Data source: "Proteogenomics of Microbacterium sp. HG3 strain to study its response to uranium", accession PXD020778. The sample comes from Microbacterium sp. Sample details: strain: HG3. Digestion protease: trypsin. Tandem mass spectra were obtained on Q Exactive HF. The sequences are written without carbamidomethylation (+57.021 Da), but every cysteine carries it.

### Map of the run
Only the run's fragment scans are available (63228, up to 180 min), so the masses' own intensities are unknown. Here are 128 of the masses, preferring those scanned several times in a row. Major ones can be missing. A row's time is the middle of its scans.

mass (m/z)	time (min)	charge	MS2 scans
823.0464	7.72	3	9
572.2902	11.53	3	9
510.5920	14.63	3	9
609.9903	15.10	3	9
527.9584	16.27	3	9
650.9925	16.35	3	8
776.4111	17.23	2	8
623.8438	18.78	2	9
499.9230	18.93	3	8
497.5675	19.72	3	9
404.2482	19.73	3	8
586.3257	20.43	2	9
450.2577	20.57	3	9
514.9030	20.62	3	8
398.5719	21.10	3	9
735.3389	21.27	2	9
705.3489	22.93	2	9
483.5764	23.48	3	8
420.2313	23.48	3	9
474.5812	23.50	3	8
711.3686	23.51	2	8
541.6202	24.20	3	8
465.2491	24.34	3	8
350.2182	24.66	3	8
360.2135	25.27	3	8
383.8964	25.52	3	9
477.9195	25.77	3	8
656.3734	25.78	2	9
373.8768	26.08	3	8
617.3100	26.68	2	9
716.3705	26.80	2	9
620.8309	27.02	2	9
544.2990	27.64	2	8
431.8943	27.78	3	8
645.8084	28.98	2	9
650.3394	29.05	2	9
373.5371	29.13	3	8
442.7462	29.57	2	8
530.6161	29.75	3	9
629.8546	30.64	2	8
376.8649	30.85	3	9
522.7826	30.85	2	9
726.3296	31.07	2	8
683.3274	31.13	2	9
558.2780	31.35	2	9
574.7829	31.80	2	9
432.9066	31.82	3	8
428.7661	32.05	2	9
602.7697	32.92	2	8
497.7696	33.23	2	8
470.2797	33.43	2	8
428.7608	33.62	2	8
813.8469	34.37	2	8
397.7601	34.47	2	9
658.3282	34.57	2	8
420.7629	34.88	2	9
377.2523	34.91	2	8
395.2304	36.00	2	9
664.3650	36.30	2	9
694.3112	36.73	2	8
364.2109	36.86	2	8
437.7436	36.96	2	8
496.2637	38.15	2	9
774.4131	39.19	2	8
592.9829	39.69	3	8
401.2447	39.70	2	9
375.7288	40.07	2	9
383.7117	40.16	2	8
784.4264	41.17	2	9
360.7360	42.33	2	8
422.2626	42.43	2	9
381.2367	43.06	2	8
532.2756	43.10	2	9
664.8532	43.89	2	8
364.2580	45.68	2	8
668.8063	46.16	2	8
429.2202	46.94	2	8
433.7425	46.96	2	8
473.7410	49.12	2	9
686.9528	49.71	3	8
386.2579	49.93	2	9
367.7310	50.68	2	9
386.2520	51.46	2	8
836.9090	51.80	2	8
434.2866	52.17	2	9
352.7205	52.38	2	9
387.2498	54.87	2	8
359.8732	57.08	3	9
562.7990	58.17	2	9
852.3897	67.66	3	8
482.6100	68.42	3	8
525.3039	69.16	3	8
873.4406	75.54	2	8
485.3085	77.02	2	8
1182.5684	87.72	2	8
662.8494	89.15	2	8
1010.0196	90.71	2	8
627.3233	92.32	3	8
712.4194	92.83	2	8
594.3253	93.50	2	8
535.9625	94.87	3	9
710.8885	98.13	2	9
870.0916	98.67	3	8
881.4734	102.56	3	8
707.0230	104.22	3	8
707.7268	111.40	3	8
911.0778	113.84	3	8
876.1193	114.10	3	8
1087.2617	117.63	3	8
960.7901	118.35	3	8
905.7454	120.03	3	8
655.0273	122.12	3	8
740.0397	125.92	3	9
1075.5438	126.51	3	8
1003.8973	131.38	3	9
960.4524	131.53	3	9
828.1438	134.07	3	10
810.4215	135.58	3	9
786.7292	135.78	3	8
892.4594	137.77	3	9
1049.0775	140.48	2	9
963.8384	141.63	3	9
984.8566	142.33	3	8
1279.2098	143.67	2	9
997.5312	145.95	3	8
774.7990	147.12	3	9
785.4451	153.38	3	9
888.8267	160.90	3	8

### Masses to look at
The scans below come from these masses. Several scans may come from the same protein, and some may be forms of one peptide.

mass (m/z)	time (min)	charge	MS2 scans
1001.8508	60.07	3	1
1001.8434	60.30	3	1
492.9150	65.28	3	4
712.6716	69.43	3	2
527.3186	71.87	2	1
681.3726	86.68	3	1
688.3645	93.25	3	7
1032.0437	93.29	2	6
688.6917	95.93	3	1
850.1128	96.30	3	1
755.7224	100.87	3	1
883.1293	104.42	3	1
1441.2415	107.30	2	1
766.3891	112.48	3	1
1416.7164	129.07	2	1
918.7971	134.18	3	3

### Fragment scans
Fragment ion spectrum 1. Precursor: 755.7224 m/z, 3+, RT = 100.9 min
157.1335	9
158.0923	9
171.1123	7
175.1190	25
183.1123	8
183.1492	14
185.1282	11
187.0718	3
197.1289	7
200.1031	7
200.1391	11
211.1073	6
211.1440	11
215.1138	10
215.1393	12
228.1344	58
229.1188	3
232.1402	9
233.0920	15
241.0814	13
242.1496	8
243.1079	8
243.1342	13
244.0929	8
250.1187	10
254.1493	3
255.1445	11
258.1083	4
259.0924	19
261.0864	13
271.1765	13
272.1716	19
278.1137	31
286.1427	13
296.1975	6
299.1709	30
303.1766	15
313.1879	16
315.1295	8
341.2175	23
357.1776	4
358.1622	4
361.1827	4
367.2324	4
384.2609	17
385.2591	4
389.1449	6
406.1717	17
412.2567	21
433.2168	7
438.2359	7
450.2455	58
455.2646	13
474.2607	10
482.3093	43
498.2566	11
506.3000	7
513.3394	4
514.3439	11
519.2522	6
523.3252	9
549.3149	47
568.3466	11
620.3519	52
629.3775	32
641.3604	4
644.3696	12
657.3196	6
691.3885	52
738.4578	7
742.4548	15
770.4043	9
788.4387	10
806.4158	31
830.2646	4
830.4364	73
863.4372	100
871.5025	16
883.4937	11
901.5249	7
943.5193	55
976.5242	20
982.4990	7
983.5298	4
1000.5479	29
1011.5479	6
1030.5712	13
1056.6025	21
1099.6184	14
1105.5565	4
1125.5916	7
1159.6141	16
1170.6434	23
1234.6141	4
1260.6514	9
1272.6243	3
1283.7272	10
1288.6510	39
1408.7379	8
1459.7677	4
First choice: YNQLLRIEEELGDAAVFAGR via the M+1 peak, probable, 90%
Source protein: Phosphopyruvate hydratase (eno, A0ACD4B373, Microbacterium maritypicum)
Ions assigned: y1 at 175.1190 | y2 at 232.1402 | y3 at 303.1766 | y4 at 450.2455 | y5 at 549.3149 | y6 at 620.3519 | y7 at 691.3885 | y8 at 806.4158 | y9 at 863.4372 | y10 at 976.5242 | y11 at 1105.5565 | y12 at 1234.6141 | b2 at 278.1137 | b3 at 406.1717 | b4 at 519.2522 | b6 at 788.4387 | b7 at 901.5249 | b8 at 1030.5712 | b9 at 1159.6141 | b10 at 1288.6510 | y1-NH3 at 158.0923 | y2-NH3 at 215.1138 | y4-NH3 at 433.2168 | b2-NH3 at 261.0864 | b3-NH3 at 389.1449 | a2 at 250.1187 | a10 at 1260.6514 | int. AAV at 242.1496 | int. GDA at 244.0929 | int. DAA at 258.1083 | int. GDAA at 315.1295 | int. LGDA at 357.1776

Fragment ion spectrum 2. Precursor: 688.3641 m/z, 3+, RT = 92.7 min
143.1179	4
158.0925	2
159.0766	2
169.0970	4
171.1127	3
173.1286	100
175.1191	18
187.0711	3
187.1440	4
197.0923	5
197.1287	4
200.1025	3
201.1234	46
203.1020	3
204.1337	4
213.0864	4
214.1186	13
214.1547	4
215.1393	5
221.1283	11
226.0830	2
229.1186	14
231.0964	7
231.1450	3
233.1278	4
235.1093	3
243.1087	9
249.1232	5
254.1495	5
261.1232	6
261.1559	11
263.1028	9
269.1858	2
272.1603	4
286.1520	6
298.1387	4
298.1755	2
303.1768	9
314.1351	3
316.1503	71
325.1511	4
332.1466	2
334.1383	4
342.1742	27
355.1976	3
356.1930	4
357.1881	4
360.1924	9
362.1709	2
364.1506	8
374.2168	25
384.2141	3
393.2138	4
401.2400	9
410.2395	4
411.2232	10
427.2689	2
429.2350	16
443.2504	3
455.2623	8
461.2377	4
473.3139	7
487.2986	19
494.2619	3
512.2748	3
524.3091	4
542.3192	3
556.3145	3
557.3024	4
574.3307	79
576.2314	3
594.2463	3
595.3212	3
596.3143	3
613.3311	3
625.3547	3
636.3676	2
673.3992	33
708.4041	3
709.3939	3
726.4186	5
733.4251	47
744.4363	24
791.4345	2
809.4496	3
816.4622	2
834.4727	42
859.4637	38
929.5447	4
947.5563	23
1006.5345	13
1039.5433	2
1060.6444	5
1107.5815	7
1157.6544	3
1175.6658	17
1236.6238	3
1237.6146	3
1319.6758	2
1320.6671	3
First choice: VNQIGTLTETFDAVSLAQR, confident, 99%
Source protein: Phosphopyruvate hydratase (eno, A0ACD4B373, Microbacterium maritypicum)
Ions assigned: y1 at 175.1191 | y2 at 303.1768 | y3 at 374.2168 | y4 at 487.2986 | y5 at 574.3307 | y6 at 673.3992 | y7 at 744.4363 | y8 at 859.4637 | y9 at 1006.5345 | y10 at 1107.5815 | y11 at 1236.6238 | b2 at 214.1186 | b3 at 342.1742 | b4 at 455.2623 | b6 at 613.3311 | b7 at 726.4186 | y1-NH3 at 158.0925 | y2-NH3 at 286.1520 | y3-NH3 at 357.1881 | y5-NH3 at 557.3024 | b2-NH3 at 197.0923 | b3-NH3 at 325.1511 | b6-H2O at 595.3212 | b7-H2O at 708.4041 | b7-NH3 at 709.3939 | b8-H2O at 809.4496 | b10-H2O at 1039.5433 | a4 at 427.2689 | int. IGT-H2O at 254.1495 | int. IGT at 272.1603 | int. TET-H2O at 314.1351 | int. TET at 332.1466 | int. FDA at 334.1383 | int. NQI at 356.1930 | int. TFD at 364.1506
Probable second peptide in the scan: SIDLLTPYVLGGK, 2+, precursor 688.40. Ions: b2 at 201.1234 | y2 at 204.1337 | y3 at 261.1559 | b3 at 316.1503 | b4 at 429.2350 | b5 at 542.3192 | y6 at 636.3676 | y7 at 733.4251 | y8 at 834.4727 | y9 at 947.5563 | y10 at 1060.6444 | y11 at 1175.6658

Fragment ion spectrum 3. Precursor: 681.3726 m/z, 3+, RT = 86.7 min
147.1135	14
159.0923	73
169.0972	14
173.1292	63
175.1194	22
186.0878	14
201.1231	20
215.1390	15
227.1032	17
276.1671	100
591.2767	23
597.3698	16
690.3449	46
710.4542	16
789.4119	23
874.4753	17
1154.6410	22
First choice: RLVEVLENAEVVVAEDTR via the M+1 peak, probable, 90%
Source protein: Ribosomal RNA small subunit methyltransferase I (rsmI, A0AAJ5SGU0, Microbacterium maritypicum)
Ions assigned: y1 at 175.1194 | y2 at 276.1671 | y5 at 591.2767 | y6 at 690.3449 | y7 at 789.4119 | b5 at 597.3698 | b6 at 710.4542 | b16-H2O²⁺ at 874.4753 | int. NA at 186.0878

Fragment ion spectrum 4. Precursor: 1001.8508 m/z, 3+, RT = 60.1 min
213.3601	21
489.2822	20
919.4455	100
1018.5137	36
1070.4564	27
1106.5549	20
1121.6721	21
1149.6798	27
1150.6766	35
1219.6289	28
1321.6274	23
First choice: LQQAGRPLVSVGPYSEGSSAVSIDDTAAAR via the M+1 peak, possible, 60%
Ions assigned: y5 at 489.2822 | y9 at 919.4455 | y10 at 1018.5137 | b11 at 1149.6798 | a11 at 1121.6721 | b11 M+1 at 1150.6766

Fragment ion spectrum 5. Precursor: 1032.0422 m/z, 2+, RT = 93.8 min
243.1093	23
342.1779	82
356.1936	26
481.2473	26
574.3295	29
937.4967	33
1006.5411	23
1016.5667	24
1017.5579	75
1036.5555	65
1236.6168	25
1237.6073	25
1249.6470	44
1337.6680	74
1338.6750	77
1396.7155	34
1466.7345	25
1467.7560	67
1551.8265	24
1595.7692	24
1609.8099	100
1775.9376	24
The same neutral mass as scan 2, at another charge. Shared peaks include scan 2's b3, y5, y9 and y11.
First choice: VNQIGTLTETFDAVSLAQR, probable, 90%
Source protein: Phosphopyruvate hydratase (eno, A0ACD4B373, Microbacterium maritypicum)
Ions assigned: y5 at 574.3295 | y9 at 1006.5411 | y11 at 1236.6168 | y12 at 1337.6680 | y14 at 1551.8265 | b3 at 342.1779 | int. NQI at 356.1936 | y12 M+1 at 1338.6750

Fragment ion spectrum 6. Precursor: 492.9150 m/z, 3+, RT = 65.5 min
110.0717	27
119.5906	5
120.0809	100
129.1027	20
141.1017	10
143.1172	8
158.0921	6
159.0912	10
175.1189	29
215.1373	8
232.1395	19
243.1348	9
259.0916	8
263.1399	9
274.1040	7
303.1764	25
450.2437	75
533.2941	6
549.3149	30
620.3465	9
First choice: IEEELGDAAVFAGR, confident, 99%
Source protein: Phosphopyruvate hydratase (eno, A0ACD4B373, Microbacterium maritypicum)
Ions assigned: y1 at 175.1189 | y2 at 232.1395 | y3 at 303.1764 | y4 at 450.2437 | y5 at 549.3149 | y6 at 620.3465 | b2 at 243.1348 | y1-NH3 at 158.0921 | a2 at 215.1373 | int. EE at 259.0916 | immonium F at 120.0809

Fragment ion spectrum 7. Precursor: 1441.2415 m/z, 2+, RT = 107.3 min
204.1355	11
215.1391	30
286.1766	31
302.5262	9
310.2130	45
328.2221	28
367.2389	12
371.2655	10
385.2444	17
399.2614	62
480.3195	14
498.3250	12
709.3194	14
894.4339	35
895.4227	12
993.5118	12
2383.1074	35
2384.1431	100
First choice: LTLAVPEYSELNSIEDLVGKGGEFDGK via the M+1 peak, probable, 85%
Ions assigned: y2 at 204.1355 | y7 at 709.3194 | y9 at 894.4339 | y10 at 993.5118 | y22 at 2383.1074 | b2 at 215.1391 | b3 at 328.2221 | b4 at 399.2614 | b5 at 498.3250 | b3-H2O at 310.2130 | b5-H2O at 480.3195 | a4 at 371.2655 | int. TLA at 286.1766 | int. TLAV at 385.2444

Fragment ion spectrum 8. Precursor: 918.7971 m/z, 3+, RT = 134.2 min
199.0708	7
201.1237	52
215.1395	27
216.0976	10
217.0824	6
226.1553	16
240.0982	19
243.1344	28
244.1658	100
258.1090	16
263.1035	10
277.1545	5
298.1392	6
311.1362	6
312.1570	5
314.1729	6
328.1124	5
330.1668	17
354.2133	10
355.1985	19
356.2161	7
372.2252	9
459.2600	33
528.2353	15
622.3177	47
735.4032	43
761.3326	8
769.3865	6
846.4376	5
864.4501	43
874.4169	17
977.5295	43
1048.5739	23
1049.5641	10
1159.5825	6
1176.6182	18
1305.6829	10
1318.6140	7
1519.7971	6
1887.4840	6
First choice: SLESESQIFDVTLEQALEIYSQPK, confident, 99%
Ions assigned: y2 at 244.1658 | y3 at 372.2252 | y4 at 459.2600 | y5 at 622.3177 | y6 at 735.4032 | y7 at 864.4501 | y8 at 977.5295 | y9 at 1048.5739 | y10 at 1176.6182 | y11 at 1305.6829 | y13 at 1519.7971 | b2 at 201.1237 | b3 at 330.1668 | b7 at 761.3326 | b8 at 874.4169 | y2-H2O at 226.1553 | y3-H2O at 354.2133 | y3-NH3 at 355.1985 | y7-H2O at 846.4376 | y10-NH3 at 1159.5825 | b3-H2O at 312.1570 | b5-H2O at 528.2353 | b12-H2O at 1318.6140 | int. ES-H2O at 199.0708 | int. TL at 215.1395 | int. SQ at 216.0976 | int. ES at 217.0824 | int. EQ-H2O at 240.0982 | int. LE at 243.1344 | int. EQ at 258.1090 | int. FD at 263.1035 | int. IY at 277.1545 | int. ALE at 314.1729 | int. LEI at 356.2161

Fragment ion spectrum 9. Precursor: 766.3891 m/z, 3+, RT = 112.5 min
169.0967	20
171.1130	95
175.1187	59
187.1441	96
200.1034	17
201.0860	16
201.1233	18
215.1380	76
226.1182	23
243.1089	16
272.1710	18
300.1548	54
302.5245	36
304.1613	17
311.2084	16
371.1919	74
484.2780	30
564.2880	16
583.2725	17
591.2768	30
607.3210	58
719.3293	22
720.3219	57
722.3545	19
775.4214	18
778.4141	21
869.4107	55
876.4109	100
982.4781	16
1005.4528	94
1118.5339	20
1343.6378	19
First choice: AVEAIIDELGPAIEGVEASEQ[+0.9840]R, confident, 98%
Source protein: Phosphopyruvate hydratase (eno, A0ACD4B373, Microbacterium maritypicum)
Ions assigned: y1 at 175.1187 | y2 at 304.1613 | y5 at 591.2768 | y6 at 720.3219 | y8 at 876.4109 | y9 at 1005.4528 | y10 at 1118.5339 | y13 at 1343.6378 | b2 at 171.1130 | b3 at 300.1548 | b4 at 371.1919 | b5 at 484.2780 | int. PA at 169.0967 | int. EA at 201.0860 | int. GPA at 226.1182

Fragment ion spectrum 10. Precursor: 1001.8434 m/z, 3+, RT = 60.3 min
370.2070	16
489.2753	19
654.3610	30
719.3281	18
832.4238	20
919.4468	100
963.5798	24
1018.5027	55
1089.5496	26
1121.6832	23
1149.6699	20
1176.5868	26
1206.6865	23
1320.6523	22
First choice: LQQAGRPLVSVGPYSEGSSAVSIDDTAAAR via the M+1 peak, probable, 90%
Ions assigned: y5 at 489.2753 | y7 at 719.3281 | y8 at 832.4238 | y9 at 919.4468 | y10 at 1018.5027 | y11 at 1089.5496 | y12 at 1176.5868 | y14 at 1320.6523 | b3 at 370.2070 | b6 at 654.3610 | b9 at 963.5798 | b11 at 1149.6699 | b12 at 1206.6865

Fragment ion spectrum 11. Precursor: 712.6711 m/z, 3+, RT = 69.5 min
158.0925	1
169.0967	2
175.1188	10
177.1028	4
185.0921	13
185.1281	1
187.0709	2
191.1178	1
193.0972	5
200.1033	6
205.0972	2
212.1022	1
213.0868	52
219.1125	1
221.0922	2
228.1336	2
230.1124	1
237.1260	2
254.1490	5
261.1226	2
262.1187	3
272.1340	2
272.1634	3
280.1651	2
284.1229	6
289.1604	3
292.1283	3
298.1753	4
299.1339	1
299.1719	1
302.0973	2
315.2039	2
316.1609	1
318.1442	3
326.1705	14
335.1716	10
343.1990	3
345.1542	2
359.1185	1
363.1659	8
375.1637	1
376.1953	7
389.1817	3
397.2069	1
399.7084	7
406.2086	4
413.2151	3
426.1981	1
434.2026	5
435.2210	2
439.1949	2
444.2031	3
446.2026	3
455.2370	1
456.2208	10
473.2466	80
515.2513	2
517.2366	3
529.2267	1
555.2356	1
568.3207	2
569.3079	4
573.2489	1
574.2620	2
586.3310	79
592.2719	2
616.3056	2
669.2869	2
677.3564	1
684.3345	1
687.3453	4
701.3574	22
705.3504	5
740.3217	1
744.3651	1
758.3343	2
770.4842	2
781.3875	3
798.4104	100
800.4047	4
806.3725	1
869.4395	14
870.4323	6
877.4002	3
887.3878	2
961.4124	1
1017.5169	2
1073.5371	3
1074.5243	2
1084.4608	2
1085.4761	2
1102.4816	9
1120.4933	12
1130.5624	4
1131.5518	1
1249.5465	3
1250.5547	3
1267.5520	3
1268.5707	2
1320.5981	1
First choice: AAGYATGLGDEGGFAPDLPSNR, confident, 99%
Source protein: Phosphopyruvate hydratase (eno, A0ACD4B373, Microbacterium maritypicum)
Ions assigned: y1 at 175.1188 | y2 at 289.1604 | y3 at 376.1953 | y4 at 473.2466 | y4²⁺ at 237.1260 | y5 at 586.3310 | y6 at 701.3574 | y7 at 798.4104 | y7²⁺ at 399.7084 | y8 at 869.4395 | y8²⁺ at 435.2210 | y10 at 1073.5371 | y11 at 1130.5624 | b3 at 200.1033 | b4 at 363.1659 | b5 at 434.2026 | b7 at 592.2719 | b8 at 705.3504 | b10 at 877.4002 | b13 at 1120.4933 | b14 at 1267.5520 | y1-NH3 at 158.0925 | y2-NH3 at 272.1340 | y4-H2O at 455.2370 | y4-NH3 at 456.2208 | y5-H2O at 568.3207 | y5-NH3 at 569.3079 | y6-NH3 at 684.3345 | y7-NH3 at 781.3875 | b4-H2O at 345.1542 | b6-H2O at 517.2366 | b7-H2O at 574.2620 | b8-H2O at 687.3453 | b9-H2O at 744.3651 | b13-H2O at 1102.4816 | b14-H2O at 1249.5465 | b15-H2O at 1320.5981 | a4 at 335.1716 | a5 at 406.2086 | a8 at 677.3564 | int. AP at 169.0967 | int. GF-CO at 177.1028 | int. PS at 185.0921 | int. EG at 187.0709 | int. FA-CO at 191.1178 | int. GY-CO at 193.0972 | int. GF at 205.0972 | int. ATG-H2O at 212.1022 | int. PD at 213.0868 | int. FA at 219.1125 | int. GY at 221.0922 | int. GLG at 228.1336 | int. ATG at 230.1124 | int. GGF at 262.1187 | int. LPS-H2O at 280.1651 | int. APD at 284.1229 | int. AGY at 292.1283 | int. LPS at 298.1753 | int. PSN at 299.1339 | int. GDE at 302.0973 | int. PDL at 326.1705 | int. ATGL at 343.1990 | int. GDEG at 359.1185 | int. APDL at 397.2069 | b14-H2O M+1 at 1250.5547

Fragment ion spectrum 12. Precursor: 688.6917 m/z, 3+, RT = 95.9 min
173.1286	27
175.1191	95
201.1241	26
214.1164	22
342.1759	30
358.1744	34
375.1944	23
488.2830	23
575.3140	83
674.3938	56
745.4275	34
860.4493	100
Relative to scan 2, this peptide measures about 0.98 Da heavier. Recurring here: scan 2's b2, b3 and y1. Shifted by that mass: scan 2's y3 to 375.1944, y4 to 488.2830, y5 to 575.3140, y6 to 674.3938, y7 to 745.4275.
First choice: VNQIGTLTETFDAVSLAQ[+0.9840]R, confident, 98%
Source protein: Phosphopyruvate hydratase (eno, A0ACD4B373, Microbacterium maritypicum)
Ions assigned: y1 at 175.1191 | y3 at 375.1944 | y4 at 488.2830 | y5 at 575.3140 | y6 at 674.3938 | y7 at 745.4275 | y8 at 860.4493 | b2 at 214.1164 | b3 at 342.1759 | y3-NH3 at 358.1744 | int. SL-CO at 173.1286 | int. SL at 201.1241

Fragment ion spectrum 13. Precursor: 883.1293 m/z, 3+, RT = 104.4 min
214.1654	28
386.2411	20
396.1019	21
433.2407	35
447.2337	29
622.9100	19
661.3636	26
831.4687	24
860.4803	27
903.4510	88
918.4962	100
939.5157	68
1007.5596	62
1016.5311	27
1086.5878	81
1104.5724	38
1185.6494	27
First choice: KAVSPDEVLFVIDAM[+15.9949]IGQDAVNTAK, probable, 90%
Ions assigned: y4 at 433.2407 | y9 at 903.4510 | y10 at 1016.5311 | b4 at 386.2411 | b9 at 939.5157 | b10 at 1086.5878 | b11 at 1185.6494

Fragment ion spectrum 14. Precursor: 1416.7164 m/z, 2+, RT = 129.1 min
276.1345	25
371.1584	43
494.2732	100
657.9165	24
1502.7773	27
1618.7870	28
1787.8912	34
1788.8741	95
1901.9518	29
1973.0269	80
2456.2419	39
First choice: AGFTPGTDIALGLDVAATEFFKDGVYR via the M+1 peak, possible, 60%
Source protein: Phosphopyruvate hydratase (eno, A0ACD4B373, Microbacterium maritypicum), if the peptide is right
Ions assigned: y4 at 494.2732 | y13 at 1502.7773 | y16 at 1787.8912 | b3 at 276.1345 | int. PGTD at 371.1584

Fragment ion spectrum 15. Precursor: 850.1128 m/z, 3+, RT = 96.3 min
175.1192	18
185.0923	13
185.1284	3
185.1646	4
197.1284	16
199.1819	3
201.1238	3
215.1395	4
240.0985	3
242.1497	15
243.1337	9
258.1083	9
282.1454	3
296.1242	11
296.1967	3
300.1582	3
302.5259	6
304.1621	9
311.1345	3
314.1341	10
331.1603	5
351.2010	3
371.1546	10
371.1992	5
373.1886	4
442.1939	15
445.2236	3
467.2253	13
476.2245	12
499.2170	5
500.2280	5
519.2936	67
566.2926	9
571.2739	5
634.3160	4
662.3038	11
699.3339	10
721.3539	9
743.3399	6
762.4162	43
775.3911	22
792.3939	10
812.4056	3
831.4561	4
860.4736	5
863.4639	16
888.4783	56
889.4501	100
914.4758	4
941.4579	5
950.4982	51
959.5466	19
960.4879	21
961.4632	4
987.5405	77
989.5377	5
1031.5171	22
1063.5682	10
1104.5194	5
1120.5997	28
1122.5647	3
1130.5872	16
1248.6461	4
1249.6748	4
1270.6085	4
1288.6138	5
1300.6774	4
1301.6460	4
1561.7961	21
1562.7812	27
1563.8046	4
First choice: GRFDWILVPSEQGLSTPVVYER, confident, 99%
Source protein: 4-(Cytidine 5'-diphospho)-2-C-methyl-D-erythritol kinase (NMQ05_12645, A0ACD4B358, Microbacterium maritypicum)
Ions assigned: y1 at 175.1192 | y2 at 304.1621 | y3 at 467.2253 | y4 at 566.2926 | y6 at 762.4162 | y7 at 863.4639 | y8 at 950.4982 | y9 at 1063.5682 | y10 at 1120.5997 | y11 at 1248.6461 | y14 at 1561.7961 | b4 at 476.2245 | b5 at 662.3038 | b6 at 775.3911 | b7 at 888.4783 | b8 at 987.5405 | b11 at 1300.6774 | a7 at 860.4736 | a8 at 959.5466 | int. PS at 185.0923 | int. VP at 197.1284 | int. LS at 201.1238 | int. EQ-H2O at 240.0985 | int. EQ at 258.1083 | int. PSE-H2O at 296.1242 | int. PVV at 296.1967 | int. PSE at 314.1341 | int. PSEQ at 442.1939 | int. PSEQG at 499.2170
Probable second peptide in the scan: GALEEAGALEYTTIVAAPASDPAGFK, 3+, precursor 850.43. Ions: b3 at 242.1497 | y3 at 351.2010 | y5 at 519.2936 | b6 at 571.2739 | y6 at 634.3160 | b8 at 699.3339 | y7 at 721.3539 | y8 at 792.3939 | b10 at 941.4579 | y11 at 1031.5171 | b11 at 1104.5194 | y12 at 1130.5872

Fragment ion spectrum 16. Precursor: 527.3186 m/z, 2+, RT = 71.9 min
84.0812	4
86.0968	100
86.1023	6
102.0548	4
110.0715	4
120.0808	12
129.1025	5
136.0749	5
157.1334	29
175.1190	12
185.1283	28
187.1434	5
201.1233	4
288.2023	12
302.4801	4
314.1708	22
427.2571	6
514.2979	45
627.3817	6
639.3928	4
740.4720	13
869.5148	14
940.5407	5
First choice: LAELIPELR, confident, 99%
Ions assigned: y1 at 175.1190 | y2 at 288.2023 | y4 at 514.2979 | y5 at 627.3817 | y6 at 740.4720 | y7 at 869.5148 | y8 at 940.5407 | b2 at 185.1283 | b3 at 314.1708 | b4 at 427.2571 | a2 at 157.1334 | immonium L/I at 86.0968 | immonium E at 102.0548

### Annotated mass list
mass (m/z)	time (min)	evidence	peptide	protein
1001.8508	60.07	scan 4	LQQAGRPLVSVGPYSEGSSAVSIDDTAAAR via the M+1 peak (uncertain)	-
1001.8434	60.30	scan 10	LQQAGRPLVSVGPYSEGSSAVSIDDTAAAR via the M+1 peak	-
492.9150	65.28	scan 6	IEEELGDAAVFAGR	eno
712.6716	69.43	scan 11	AAGYATGLGDEGGFAPDLPSNR	eno
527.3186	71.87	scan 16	LAELIPELR	-
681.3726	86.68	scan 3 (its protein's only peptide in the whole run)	RLVEVLENAEVVVAEDTR via the M+1 peak	rsmI (rests on one peptide)
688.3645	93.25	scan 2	VNQIGTLTETFDAVSLAQR	eno
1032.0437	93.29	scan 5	VNQIGTLTETFDAVSLAQR	eno
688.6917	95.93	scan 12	VNQIGTLTETFDAVSLAQ[+0.9840]R	eno
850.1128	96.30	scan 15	GRFDWILVPSEQGLSTPVVYER	4-(Cytidine 5'-diphospho)-2-C-methyl-D-erythritol kinase (A0ACD4B358)
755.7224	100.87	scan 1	YNQLLRIEEELGDAAVFAGR via the M+1 peak	eno
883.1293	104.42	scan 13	KAVSPDEVLFVIDAM[+15.9949]IGQDAVNTAK	-
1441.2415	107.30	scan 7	LTLAVPEYSELNSIEDLVGKGGEFDGK via the M+1 peak	-
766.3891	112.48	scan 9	AVEAIIDELGPAIEGVEASEQ[+0.9840]R	eno
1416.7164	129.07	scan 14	AGFTPGTDIALGLDVAATEFFKDGVYR via the M+1 peak (uncertain)	eno, if the peptide is right
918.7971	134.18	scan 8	SLESESQIFDVTLEQALEIYSQPK	-

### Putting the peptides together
- Scans 1, 2, 5, 6, 9, 11 and 12: 5 peptides of Phosphopyruvate hydratase (eno, A0ACD4B373, Microbacterium maritypicum). These scans cover residues 67-88, 195-216, 336-354 and 399-418 of its 426 residues. Scan 14 may belong here too.